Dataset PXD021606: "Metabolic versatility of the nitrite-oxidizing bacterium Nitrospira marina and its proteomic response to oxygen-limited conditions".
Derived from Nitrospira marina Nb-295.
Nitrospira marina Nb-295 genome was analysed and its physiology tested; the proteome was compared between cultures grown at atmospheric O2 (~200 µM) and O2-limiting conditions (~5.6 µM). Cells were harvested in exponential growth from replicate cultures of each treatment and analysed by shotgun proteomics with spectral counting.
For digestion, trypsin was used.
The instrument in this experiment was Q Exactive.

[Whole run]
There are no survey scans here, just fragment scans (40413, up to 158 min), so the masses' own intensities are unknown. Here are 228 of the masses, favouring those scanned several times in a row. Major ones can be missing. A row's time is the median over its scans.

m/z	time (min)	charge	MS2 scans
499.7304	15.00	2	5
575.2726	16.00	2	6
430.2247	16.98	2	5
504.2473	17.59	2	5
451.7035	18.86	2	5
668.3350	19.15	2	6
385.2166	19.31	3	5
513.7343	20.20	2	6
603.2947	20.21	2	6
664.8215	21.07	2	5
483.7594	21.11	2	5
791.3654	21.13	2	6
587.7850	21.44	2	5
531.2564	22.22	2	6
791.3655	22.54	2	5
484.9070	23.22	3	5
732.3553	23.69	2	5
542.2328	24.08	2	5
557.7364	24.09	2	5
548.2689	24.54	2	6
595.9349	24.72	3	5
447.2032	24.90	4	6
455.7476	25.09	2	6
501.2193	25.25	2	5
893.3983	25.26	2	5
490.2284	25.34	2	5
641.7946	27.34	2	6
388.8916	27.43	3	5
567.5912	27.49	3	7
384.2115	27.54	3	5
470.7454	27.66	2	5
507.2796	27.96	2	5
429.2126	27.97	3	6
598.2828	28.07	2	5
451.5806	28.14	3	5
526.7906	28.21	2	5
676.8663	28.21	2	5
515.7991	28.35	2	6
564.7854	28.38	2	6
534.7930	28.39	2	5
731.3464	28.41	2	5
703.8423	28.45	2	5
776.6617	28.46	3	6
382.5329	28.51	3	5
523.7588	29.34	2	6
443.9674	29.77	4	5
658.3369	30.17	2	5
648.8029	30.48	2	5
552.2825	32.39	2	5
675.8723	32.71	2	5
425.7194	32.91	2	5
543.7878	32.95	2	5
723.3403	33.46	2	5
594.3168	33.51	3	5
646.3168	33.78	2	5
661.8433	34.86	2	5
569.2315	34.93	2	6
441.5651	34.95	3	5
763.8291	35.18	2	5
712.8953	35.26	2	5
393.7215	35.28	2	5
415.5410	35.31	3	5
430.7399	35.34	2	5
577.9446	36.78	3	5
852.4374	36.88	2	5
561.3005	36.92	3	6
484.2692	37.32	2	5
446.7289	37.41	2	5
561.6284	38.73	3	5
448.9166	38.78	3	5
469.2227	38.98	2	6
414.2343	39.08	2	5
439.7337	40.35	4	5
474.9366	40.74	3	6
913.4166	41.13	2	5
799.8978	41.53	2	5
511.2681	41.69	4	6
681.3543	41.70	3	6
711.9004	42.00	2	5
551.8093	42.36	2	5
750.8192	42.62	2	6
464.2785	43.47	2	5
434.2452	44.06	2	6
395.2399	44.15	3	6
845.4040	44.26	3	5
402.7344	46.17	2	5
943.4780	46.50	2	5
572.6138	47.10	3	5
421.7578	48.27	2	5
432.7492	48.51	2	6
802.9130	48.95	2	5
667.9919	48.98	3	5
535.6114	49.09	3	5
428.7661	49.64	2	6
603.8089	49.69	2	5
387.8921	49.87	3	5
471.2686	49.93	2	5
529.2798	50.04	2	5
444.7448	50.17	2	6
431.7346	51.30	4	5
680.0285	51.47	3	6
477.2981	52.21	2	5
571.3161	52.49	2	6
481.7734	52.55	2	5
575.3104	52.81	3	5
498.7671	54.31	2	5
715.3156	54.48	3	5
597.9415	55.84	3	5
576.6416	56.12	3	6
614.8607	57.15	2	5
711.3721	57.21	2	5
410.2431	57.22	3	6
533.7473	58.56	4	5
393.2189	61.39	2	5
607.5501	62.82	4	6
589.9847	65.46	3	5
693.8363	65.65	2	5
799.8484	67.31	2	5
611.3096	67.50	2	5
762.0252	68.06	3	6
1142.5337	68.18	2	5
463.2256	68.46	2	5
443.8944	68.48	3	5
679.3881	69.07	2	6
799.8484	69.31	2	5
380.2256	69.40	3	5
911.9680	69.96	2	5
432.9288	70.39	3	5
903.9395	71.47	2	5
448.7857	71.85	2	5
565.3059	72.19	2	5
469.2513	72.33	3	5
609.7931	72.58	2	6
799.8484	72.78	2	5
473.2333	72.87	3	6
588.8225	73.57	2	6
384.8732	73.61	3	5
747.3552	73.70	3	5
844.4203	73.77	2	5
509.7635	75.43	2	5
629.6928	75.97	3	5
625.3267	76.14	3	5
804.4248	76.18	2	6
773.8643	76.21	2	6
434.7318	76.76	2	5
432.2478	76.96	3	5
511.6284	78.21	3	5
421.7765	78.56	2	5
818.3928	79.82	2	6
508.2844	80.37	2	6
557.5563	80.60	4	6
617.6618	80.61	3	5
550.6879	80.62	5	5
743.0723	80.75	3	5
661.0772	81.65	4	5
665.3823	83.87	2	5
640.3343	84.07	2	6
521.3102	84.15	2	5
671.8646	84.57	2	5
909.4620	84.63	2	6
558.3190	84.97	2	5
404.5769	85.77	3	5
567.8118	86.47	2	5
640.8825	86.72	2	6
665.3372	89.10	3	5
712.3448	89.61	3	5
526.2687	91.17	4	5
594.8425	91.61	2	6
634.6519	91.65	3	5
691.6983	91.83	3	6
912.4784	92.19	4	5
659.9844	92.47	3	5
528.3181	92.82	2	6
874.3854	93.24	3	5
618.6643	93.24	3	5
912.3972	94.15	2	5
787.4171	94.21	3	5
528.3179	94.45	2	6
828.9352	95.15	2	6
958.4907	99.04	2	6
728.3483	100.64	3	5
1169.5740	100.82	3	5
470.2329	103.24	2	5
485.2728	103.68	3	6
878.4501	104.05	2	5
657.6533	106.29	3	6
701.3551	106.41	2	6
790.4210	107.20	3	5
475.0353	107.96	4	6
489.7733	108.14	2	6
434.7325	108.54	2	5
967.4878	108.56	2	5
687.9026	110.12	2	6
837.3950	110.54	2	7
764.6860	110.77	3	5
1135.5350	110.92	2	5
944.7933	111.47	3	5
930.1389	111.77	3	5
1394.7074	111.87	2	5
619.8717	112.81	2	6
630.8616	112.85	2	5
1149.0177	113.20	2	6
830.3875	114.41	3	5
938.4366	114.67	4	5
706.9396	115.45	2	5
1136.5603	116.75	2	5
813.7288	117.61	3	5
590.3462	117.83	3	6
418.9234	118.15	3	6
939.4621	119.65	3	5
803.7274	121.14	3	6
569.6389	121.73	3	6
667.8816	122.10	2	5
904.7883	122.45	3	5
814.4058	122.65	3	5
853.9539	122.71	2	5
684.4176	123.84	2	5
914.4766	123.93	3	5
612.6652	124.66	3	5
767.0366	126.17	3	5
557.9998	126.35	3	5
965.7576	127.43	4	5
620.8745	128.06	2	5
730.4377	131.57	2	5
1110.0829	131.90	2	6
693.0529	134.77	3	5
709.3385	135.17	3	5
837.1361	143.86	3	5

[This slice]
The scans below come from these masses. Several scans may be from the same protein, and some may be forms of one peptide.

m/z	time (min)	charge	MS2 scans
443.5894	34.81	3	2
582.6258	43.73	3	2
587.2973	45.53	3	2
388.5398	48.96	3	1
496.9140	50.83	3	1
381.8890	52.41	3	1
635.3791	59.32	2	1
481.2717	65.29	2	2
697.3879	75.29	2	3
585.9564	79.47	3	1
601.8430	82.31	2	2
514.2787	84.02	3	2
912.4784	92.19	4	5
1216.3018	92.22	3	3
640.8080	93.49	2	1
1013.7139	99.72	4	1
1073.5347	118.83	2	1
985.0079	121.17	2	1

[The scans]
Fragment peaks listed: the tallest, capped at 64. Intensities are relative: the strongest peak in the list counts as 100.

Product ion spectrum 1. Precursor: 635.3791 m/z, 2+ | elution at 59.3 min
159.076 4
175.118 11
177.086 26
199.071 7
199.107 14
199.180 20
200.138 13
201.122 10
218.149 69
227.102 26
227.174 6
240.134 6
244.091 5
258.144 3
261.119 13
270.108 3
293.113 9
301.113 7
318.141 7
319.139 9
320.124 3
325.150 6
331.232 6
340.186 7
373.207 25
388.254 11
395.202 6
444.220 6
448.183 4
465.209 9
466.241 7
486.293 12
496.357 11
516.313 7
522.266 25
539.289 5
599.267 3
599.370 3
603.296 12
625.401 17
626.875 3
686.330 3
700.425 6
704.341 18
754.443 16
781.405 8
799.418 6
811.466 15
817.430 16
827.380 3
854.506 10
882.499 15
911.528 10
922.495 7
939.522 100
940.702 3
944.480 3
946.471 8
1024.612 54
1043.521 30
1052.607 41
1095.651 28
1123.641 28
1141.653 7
Explained peaks: b9 = 939.522; y2 = 218.149; a10 = 1024.612; b10 = 1052.607; a11 = 1095.651; b11 = 1123.641; b8 = 882.499; b7 = 811.466; y2-H2O = 200.138; y4 = 388.254; a9 = 911.528; a8 = 854.506; y2-NH3 = 201.122; b9-NH3 = 922.495; y3 = 331.232
Ranked matches:
#1 LTVQQLQAGLAK - highly likely
Protein: Rhodanese-like sulfurtransferase (NITMOv2_0151, A0A0K2G6J1, Nitrospira moscoviensis)

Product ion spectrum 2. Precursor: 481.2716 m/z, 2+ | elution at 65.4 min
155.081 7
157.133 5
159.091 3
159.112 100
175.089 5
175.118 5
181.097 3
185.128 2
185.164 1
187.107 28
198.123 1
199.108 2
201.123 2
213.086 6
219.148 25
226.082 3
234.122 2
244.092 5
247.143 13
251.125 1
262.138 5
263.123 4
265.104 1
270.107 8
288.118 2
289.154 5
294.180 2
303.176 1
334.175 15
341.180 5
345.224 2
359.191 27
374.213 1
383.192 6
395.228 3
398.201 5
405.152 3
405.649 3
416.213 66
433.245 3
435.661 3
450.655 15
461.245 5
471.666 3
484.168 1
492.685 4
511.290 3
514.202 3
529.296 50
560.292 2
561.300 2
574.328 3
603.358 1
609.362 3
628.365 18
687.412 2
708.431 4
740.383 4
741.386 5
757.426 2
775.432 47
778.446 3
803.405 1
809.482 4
Explained peaks: a2 = 159.112; y4 = 416.213; y5 = 529.296; y7 = 775.432; b2 = 187.107; y3 = 359.191; VF-CO internal = 219.148; y6 = 628.365; b3 = 334.175; VF internal = 247.143; GPD internal = 270.107; GP internal = 155.081; IGPD internal = 383.192; PD internal = 213.086; y4-H2O = 398.201; y2 = 262.138; y3-H2O = 341.180; b4 = 433.245; y5-H2O = 511.290; y7-H2O = 757.426
Ranked matches:
#1 SVFVIGPDK - almost certain
Protein: Peroxiredoxin (bcp3, A0A0K2GCR5, Nitrospira moscoviensis)

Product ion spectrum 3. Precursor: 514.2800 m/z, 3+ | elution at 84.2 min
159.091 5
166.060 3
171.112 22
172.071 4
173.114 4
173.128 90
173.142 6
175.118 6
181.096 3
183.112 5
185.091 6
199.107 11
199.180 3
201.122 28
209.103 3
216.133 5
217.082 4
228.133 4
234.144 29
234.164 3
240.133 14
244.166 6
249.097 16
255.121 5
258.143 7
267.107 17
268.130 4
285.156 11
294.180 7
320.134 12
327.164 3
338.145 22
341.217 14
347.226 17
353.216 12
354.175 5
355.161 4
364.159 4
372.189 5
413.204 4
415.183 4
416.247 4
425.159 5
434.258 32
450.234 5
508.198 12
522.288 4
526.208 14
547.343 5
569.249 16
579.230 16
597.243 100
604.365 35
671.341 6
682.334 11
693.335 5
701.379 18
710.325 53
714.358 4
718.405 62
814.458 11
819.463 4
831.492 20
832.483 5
Explained peaks: b6 = 597.243; LS-CO internal = 173.128; y7 = 718.405; b7 = 710.325; y6 = 604.365; y4 = 434.258; y2 = 234.144; LS internal = 201.122; GL internal = 171.112; b3 = 338.145; y8 = 831.492; y7-NH3 = 701.379; y3 = 347.226; b2 = 267.107; b2-H2O = 249.097; a6 = 569.249; b6-H2O = 579.230; b5 = 526.208; GLS-H2O internal = 240.133; ILN internal = 341.217; b3-H2O = 320.134; b5-H2O = 508.198; a7 = 682.334; LNG internal = 285.156; y8-NH3 = 814.458; GLS internal = 258.143; LS-H2O internal = 183.112; NGLS internal = 372.189; y2-H2O = 216.133; y5 = 547.343; LN internal = 228.133; y8(2+) = 416.247; NG internal = 172.071; HA internal = 209.103
Ranked matches:
#1 EHAMGAILNGLSLSK - highly likely
Protein: Transketolase (tkt, A0ABN7MG16, Nitrospira defluvii)

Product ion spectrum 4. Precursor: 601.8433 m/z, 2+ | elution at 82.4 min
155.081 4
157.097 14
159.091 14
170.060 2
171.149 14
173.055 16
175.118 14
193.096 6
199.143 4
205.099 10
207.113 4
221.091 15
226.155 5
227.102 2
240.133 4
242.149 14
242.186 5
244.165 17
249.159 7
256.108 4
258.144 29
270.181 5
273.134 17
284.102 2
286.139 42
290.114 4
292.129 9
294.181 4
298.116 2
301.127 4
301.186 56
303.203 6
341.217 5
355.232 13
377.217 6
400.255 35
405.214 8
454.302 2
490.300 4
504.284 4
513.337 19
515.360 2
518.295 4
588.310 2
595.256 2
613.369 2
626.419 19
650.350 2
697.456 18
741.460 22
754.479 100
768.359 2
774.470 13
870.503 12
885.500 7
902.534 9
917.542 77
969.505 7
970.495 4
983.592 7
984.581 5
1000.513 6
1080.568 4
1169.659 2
Explained peaks: y8 = 754.479; y9 = 917.542; y3 = 301.186; b3 = 286.139; a3 = 258.144; y5 = 513.337; y6 = 626.419; y7 = 697.456; y2 = 244.165; b2 = 173.055; YG internal = 221.091; GAL internal = 242.149; YGA internal = 292.129; LYGA internal = 405.214; YG-CO internal = 193.096; y2-H2O = 226.155; VIG internal = 270.181; GALV internal = 341.217; GP internal = 155.081
Ranked matches:
#1 N[+0.9840]GLYGALVIGPK - about even
#2 N[+0.9840]GLYGAIVIGPK - about even
Protein: Plastocyanin-like domain-containing protein (NITMOv2_4529, A0A0K2GIY6, Nitrospira moscoviensis)

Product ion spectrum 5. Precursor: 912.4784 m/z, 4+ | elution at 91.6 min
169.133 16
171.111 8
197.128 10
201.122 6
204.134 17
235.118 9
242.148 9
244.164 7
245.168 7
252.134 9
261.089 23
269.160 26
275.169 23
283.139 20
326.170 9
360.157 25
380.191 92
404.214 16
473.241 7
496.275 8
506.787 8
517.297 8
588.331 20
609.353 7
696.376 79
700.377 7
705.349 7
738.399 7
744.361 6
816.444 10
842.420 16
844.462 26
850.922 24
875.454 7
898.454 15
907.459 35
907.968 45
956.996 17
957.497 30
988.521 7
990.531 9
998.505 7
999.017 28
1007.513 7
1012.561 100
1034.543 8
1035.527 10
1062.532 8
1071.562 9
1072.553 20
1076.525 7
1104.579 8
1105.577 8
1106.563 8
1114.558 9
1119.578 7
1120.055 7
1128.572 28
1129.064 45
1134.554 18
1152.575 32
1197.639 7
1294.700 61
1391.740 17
Explained peaks: none made
Ranked matches: no confident match

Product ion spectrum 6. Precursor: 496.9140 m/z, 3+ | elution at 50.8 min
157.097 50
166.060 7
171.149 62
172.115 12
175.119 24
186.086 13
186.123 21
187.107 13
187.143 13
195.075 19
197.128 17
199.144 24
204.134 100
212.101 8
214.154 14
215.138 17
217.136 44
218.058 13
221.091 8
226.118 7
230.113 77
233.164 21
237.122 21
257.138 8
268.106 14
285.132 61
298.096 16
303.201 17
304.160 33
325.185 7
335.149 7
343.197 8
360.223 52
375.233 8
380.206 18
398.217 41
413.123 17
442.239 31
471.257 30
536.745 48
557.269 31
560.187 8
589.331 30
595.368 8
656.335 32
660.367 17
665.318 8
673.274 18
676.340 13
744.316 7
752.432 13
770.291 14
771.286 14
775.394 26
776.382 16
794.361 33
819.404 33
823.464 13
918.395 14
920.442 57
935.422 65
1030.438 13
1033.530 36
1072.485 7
Explained peaks: y2 = 204.134; y9 = 935.422; y4 = 360.223; b2 = 157.097; y10(2+) = 536.745; LFH internal = 398.217; y5-NH3 = 471.257; y6 = 589.331; y8 = 775.394; y2-H2O = 186.123; y7 = 660.367; HC[+57.0215]D internal = 413.123; y3 = 303.201; y9-NH3 = 918.395; y2-NH3 = 187.107; y4-NH3 = 343.197; FHC[+57.0215]D internal = 560.187; y10 = 1072.485
Ranked matches:
#1 GVLFHC[+57.0215]DATQGVGK - almost certain
Protein: Cysteine desulfurase IscS (iscS, A0A0K2GIC1, Nitrospira moscoviensis)

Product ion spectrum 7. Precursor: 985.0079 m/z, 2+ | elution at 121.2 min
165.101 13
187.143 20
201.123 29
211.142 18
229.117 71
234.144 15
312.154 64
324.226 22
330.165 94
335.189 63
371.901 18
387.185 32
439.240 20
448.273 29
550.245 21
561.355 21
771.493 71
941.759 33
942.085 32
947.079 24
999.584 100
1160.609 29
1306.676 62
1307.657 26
Explained peaks: y9 = 999.584; b3 = 330.165; y7 = 771.493; b2 = 229.117; b3-H2O = 312.154; y3 = 335.189; y11 = 1306.676; DTLG internal = 387.185; y4 = 448.273; a2 = 201.123; PII internal = 324.226; y5 = 561.355; PI internal = 211.142; y2 = 234.144
Ranked matches:
#1 LDTLGYFC[+57.0215]PMPIILTSK - almost certain
Protein: Putative Sulfurtransferase TusA (NITMOv2_4517, A0A0K2GIX5, Nitrospira moscoviensis)

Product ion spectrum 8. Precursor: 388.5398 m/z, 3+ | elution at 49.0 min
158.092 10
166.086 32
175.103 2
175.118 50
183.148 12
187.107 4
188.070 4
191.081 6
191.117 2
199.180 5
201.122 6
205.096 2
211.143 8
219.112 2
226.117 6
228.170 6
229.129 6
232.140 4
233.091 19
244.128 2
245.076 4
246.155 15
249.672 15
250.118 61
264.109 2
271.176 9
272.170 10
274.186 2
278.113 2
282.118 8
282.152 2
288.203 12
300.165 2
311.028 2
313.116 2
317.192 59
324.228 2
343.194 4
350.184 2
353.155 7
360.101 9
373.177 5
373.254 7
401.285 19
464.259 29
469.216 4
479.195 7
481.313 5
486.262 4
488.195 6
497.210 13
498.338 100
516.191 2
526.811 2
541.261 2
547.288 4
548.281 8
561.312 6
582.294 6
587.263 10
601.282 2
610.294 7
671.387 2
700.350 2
Explained peaks: none made
Ranked matches: unknown

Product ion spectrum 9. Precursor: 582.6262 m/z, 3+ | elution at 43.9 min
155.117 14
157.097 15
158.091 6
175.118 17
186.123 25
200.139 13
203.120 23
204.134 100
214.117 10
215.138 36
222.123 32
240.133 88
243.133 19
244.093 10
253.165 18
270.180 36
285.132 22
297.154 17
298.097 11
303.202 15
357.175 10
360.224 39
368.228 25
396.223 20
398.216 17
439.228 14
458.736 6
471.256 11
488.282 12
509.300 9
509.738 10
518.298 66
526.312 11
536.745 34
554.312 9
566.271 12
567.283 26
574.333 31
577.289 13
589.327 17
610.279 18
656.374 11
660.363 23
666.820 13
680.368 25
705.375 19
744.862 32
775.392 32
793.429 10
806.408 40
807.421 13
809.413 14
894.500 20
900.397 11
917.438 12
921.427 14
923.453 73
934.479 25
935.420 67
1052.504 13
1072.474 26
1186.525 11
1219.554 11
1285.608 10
Relative to scan 6, the neutral mass is about 257.14 Da heavier. The peaks in common include that scan's y3, y4, y6, y7, y8, y9, y10 and y10(2+).
Explained peaks: y2 = 204.134; b2-H2O = 240.133; y9 = 935.420; y4 = 360.224; GVL internal = 270.180; y10(2+) = 536.745; y8 = 775.392; y14(2+) = 744.862; y10 = 1072.474; y2-H2O = 186.123; y7 = 660.363; FH internal = 285.132; b4-H2O = 396.223; y11(2+) = 610.279; b3-H2O = 297.154; y6 = 589.327; LFH internal = 398.216; GV internal = 157.097; y3 = 303.202; y12(2+) = 666.820; y5 = 488.282; y11 = 1219.554; b6-H2O = 656.374; y5-NH3 = 471.256; HC[+57.0215] internal = 298.097; b7-H2O = 793.429; GVG internal = 214.117; b5-H2O = 509.300
Ranked matches:
#1 EKGVLFHC[+57.0215]DATQGVGK - almost certain
Protein: Cysteine desulfurase IscS (iscS, A0A0K2GIC1, Nitrospira moscoviensis)

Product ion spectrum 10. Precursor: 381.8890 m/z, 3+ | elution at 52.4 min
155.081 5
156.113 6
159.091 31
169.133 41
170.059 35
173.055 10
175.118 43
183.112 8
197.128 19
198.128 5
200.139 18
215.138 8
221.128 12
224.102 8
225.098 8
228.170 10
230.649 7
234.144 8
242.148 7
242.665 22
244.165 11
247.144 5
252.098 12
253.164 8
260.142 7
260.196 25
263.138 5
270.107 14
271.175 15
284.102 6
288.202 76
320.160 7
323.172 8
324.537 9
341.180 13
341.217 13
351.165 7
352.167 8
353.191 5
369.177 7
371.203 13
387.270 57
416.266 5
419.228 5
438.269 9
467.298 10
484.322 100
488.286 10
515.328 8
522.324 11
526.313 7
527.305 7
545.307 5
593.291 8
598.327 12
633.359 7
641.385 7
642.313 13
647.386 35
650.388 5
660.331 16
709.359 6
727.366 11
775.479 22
Explained peaks: y4 = 484.322; y2 = 288.202; y3 = 387.270; y1 = 175.118; PV-CO internal = 169.133; y5 = 647.386; y6 = 775.479; y4(2+) = 242.665; PV internal = 197.128; b6 = 660.331; y2-NH3 = 271.175; b3 = 270.107; a4 = 341.180; b3-H2O = 252.098; PVKY internal = 488.286; b2 = 173.055; VK internal = 228.170; y4-NH3 = 467.298; y8(3+) = 324.537; b4-H2O = 351.165; b4 = 369.177; GP internal = 155.081
Ranked matches:
#1 N[+0.9840]GPVKYPVIR - almost certain
Protein: Plastocyanin-like domain-containing protein (NITMOv2_4529, A0A0K2GIY6, Nitrospira moscoviensis)

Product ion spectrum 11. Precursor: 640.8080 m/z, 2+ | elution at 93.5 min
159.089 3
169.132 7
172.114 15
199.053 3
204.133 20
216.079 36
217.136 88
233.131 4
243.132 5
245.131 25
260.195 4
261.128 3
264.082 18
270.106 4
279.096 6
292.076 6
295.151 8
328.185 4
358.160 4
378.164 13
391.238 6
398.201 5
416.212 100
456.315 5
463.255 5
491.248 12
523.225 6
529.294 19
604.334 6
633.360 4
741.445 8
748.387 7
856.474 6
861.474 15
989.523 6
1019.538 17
Explained peaks: a2 = 264.082; y7 = 861.474; y6 = 748.387; y3 = 391.238; b2 = 292.076; y8 = 989.523; y5 = 633.360; y2 = 260.195
Ranked matches:
#1 C[+57.0215]MQIDLEMLK - highly likely
Protein: AmmeMemoRadiSam system protein B (NIDE2493, D8PG16, Nitrospira defluvii)

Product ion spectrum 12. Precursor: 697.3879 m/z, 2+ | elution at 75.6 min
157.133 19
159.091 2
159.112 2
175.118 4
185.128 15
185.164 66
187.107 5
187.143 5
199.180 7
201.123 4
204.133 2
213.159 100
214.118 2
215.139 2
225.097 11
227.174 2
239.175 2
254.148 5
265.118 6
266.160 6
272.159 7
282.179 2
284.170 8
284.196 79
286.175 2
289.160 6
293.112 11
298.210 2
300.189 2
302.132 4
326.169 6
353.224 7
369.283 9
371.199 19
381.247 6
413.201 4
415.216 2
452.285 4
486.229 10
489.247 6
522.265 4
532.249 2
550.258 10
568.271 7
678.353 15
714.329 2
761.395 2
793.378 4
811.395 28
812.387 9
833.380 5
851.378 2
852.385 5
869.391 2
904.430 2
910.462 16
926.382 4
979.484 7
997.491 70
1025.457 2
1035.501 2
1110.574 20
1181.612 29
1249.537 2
Explained peaks: none made
Ranked matches: unassigned

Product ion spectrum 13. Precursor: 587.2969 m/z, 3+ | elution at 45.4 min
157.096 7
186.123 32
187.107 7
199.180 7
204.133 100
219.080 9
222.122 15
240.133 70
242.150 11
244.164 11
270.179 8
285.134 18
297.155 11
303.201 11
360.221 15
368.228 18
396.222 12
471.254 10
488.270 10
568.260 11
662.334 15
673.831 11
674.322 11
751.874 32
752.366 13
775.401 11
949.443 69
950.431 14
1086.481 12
Compared with scan 9, the neutral mass is about 14.01 Da heavier. The peaks in common include that scan's y2, y3, y4 and y8. Moved by the same mass, divided by the ion's charge: scan 9's y9 to 949.443, y10 to 1086.481, y12(2+) to 673.831, y14(2+) to 751.874.
Explained peaks: y2 = 204.133; b2-H2O = 240.133; y9 = 949.443; y14(2+) = 751.874; y2-H2O = 186.123; FH internal = 285.134; y4 = 360.221; y10 = 1086.481; b4-H2O = 396.222; y12(2+) = 673.831; b3-H2O = 297.155; y8 = 775.401; y3 = 303.201; y5-NH3 = 471.254; GVL internal = 270.179; GV internal = 157.096; y2-NH3 = 187.107
Ranked matches:
#1 EKGVLFHC[+71.0371]DATQGVGK - highly likely
Protein: Cysteine desulfurase IscS (iscS, A0A0K2GIC1, Nitrospira moscoviensis)

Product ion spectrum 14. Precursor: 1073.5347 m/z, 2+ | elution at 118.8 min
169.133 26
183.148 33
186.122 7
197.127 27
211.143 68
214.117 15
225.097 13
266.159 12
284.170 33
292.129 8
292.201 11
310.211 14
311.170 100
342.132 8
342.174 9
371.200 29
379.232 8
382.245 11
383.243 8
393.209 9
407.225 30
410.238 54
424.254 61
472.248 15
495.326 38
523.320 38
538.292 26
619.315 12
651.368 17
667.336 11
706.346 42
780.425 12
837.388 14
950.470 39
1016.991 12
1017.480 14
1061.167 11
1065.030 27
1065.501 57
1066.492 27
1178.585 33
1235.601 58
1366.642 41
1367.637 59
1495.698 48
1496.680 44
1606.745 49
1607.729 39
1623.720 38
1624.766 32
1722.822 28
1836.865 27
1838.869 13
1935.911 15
Explained peaks: none made
Ranked matches: no confident match

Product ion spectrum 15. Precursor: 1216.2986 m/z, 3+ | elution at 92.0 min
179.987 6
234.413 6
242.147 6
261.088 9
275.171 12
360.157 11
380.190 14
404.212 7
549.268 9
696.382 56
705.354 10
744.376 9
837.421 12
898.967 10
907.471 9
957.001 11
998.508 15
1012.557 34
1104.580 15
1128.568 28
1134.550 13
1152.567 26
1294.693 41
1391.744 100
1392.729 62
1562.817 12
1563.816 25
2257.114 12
Explained peaks: none made
Ranked matches: no reliable match

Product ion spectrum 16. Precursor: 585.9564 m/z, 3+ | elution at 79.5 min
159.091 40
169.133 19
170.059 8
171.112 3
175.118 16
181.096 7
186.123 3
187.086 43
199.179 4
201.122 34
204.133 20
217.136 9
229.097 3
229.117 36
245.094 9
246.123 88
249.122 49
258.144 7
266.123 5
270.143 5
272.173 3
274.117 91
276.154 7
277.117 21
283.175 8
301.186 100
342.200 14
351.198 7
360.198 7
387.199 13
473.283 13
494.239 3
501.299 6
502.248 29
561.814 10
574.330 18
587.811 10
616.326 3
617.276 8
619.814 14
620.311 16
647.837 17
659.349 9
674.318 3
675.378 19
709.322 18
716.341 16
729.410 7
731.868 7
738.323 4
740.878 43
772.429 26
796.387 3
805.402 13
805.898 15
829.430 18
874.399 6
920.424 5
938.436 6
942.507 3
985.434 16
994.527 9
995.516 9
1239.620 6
Explained peaks: y3 = 301.186; b2 = 274.117; a2 = 246.123; imm W = 159.091; y2 = 204.133; y11(2+) iso1 = 620.311; y11(2+) = 619.814; b3 = 387.199; y11-CH4SO(2+) = 587.811; y9 = 994.527; y3-H2O = 283.175; y7 = 729.410; y5 = 501.299; PM[+15.9949]HQLD internal = 738.323; y2-H2O = 186.123; y6 = 616.326
Ranked matches:
#1 SWLMPM[+15.9949]HQLDSLPGK - more likely than not

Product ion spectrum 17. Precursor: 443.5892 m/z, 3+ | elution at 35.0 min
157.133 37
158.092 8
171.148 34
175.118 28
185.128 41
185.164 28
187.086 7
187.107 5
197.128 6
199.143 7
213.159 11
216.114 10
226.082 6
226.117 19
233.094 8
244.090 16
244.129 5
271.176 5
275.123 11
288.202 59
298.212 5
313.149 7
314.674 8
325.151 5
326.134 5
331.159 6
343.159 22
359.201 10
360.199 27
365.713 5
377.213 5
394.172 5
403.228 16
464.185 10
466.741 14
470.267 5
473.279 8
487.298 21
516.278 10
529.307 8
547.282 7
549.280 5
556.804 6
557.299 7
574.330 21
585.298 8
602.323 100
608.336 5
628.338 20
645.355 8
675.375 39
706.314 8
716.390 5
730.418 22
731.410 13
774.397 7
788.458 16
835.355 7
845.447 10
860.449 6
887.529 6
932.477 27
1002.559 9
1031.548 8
Explained peaks: y5 = 602.323; b2 = 185.128; a2 = 157.133; y1 = 175.118; y8 = 932.477; y6 = 730.418; y8(2+) = 466.741; y7 = 845.447; y3-H2O = 359.201; y9(2+) = 516.278; y9 = 1031.548; y5-NH3 = 585.298; y1-NH3 = 158.092; SDK-H2O internal = 313.149; SDK internal = 331.159; y11(2+) = 608.336; y6(2+) = 365.713; y3 = 377.213; b3 = 298.212
Ranked matches:
#1 IAIVSDKPQTTR - almost certain
Protein: GTPase Era (era, A0ABM8RD60, Nitrospira defluvii)

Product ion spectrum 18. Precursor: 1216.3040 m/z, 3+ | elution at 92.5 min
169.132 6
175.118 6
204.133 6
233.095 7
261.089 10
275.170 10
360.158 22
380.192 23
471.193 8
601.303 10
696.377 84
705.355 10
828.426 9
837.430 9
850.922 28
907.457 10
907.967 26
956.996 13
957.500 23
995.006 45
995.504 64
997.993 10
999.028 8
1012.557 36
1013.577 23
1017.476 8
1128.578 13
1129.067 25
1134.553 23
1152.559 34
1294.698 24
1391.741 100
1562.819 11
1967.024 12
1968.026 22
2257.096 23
Explained peaks: none made
Ranked matches: unidentified

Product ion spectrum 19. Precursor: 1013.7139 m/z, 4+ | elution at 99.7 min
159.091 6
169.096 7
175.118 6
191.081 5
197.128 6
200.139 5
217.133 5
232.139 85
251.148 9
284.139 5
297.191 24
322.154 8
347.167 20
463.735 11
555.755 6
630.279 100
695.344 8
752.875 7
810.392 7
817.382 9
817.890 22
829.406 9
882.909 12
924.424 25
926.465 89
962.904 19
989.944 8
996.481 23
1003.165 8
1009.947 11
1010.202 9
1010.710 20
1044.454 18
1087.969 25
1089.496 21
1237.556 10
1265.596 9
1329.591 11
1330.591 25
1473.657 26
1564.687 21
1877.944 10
Explained peaks: y2 = 232.139; b26-H2O(2+) = 1473.657; b8 = 924.424; PAK internal = 297.191; y28(2+) = 1564.687; y19-NH3(2+) = 1009.947; b13(2+) = 752.875; b7 = 810.392; y1 = 175.118; b2 = 197.128; imm W = 159.091
Ranked matches:
#1 VPFSQNHNPSPWLDM[+15.9949]IHLDEDGM[+15.9949]PSSYPAKPGENGR - about even
Protein: Plastocyanin-like domain-containing protein (NITMOv2_4529, A0A0K2GIY6, Nitrospira moscoviensis), if the peptide is right

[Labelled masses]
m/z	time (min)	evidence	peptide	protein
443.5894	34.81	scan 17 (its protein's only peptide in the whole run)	IAIVSDKPQTTR	era (rests on one peptide)
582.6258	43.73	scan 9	EKGVLFHC[+57.0215]DATQGVGK	iscS
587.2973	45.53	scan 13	EKGVLFHC[+71.0371]DATQGVGK	iscS
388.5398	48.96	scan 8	unlabelled	-
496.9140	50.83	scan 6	GVLFHC[+57.0215]DATQGVGK	iscS
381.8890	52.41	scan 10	N[+0.9840]GPVKYPVIR	Plastocyanin-like domain-containing protein (A0A0K2GIY6)
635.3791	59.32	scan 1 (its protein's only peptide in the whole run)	LTVQQLQAGLAK	Rhodanese-like sulfurtransferase (A0A0K2G6J1) (rests on one peptide)
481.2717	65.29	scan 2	SVFVIGPDK	bcp3
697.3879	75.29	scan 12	unlabelled	-
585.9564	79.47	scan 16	SWLMPM[+15.9949]HQLDSLPGK (uncertain)	-
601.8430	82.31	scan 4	N[+0.9840]GLYGALVIGPK (I or L uncertain)	Plastocyanin-like domain-containing protein (A0A0K2GIY6)
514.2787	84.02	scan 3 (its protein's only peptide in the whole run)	EHAMGAILNGLSLSK	tkt (rests on one peptide)
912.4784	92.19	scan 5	unlabelled	-
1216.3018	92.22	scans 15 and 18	unlabelled	-
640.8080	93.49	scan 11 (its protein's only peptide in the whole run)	C[+57.0215]MQIDLEMLK	AmmeMemoRadiSam system protein B (D8PG16) (rests on one peptide)
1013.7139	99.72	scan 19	VPFSQNHNPSPWLDM[+15.9949]IHLDEDGM[+15.9949]PSSYPAKPGENGR (uncertain)	Plastocyanin-like domain-containing protein (A0A0K2GIY6), if the peptide is right
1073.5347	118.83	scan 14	unlabelled	-
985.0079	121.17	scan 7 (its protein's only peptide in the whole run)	LDTLGYFC[+57.0215]PMPIILTSK	Putative Sulfurtransferase TusA (A0A0K2GIX5) (rests on one peptide)

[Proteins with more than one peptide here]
- Scans 4 and 10: 2 peptides of Plastocyanin-like domain-containing protein (NITMOv2_4529, A0A0K2GIY6, Nitrospira moscoviensis). These scans cover residues 463-472 and 1366-1377 of its 1610 residues. Scan 19 may belong here too.
- Scans 6, 9 and 13: 2 peptides of Cysteine desulfurase IscS (iscS, A0A0K2GIC1, Nitrospira moscoviensis). These scans cover residues 171-186 of its 405 residues.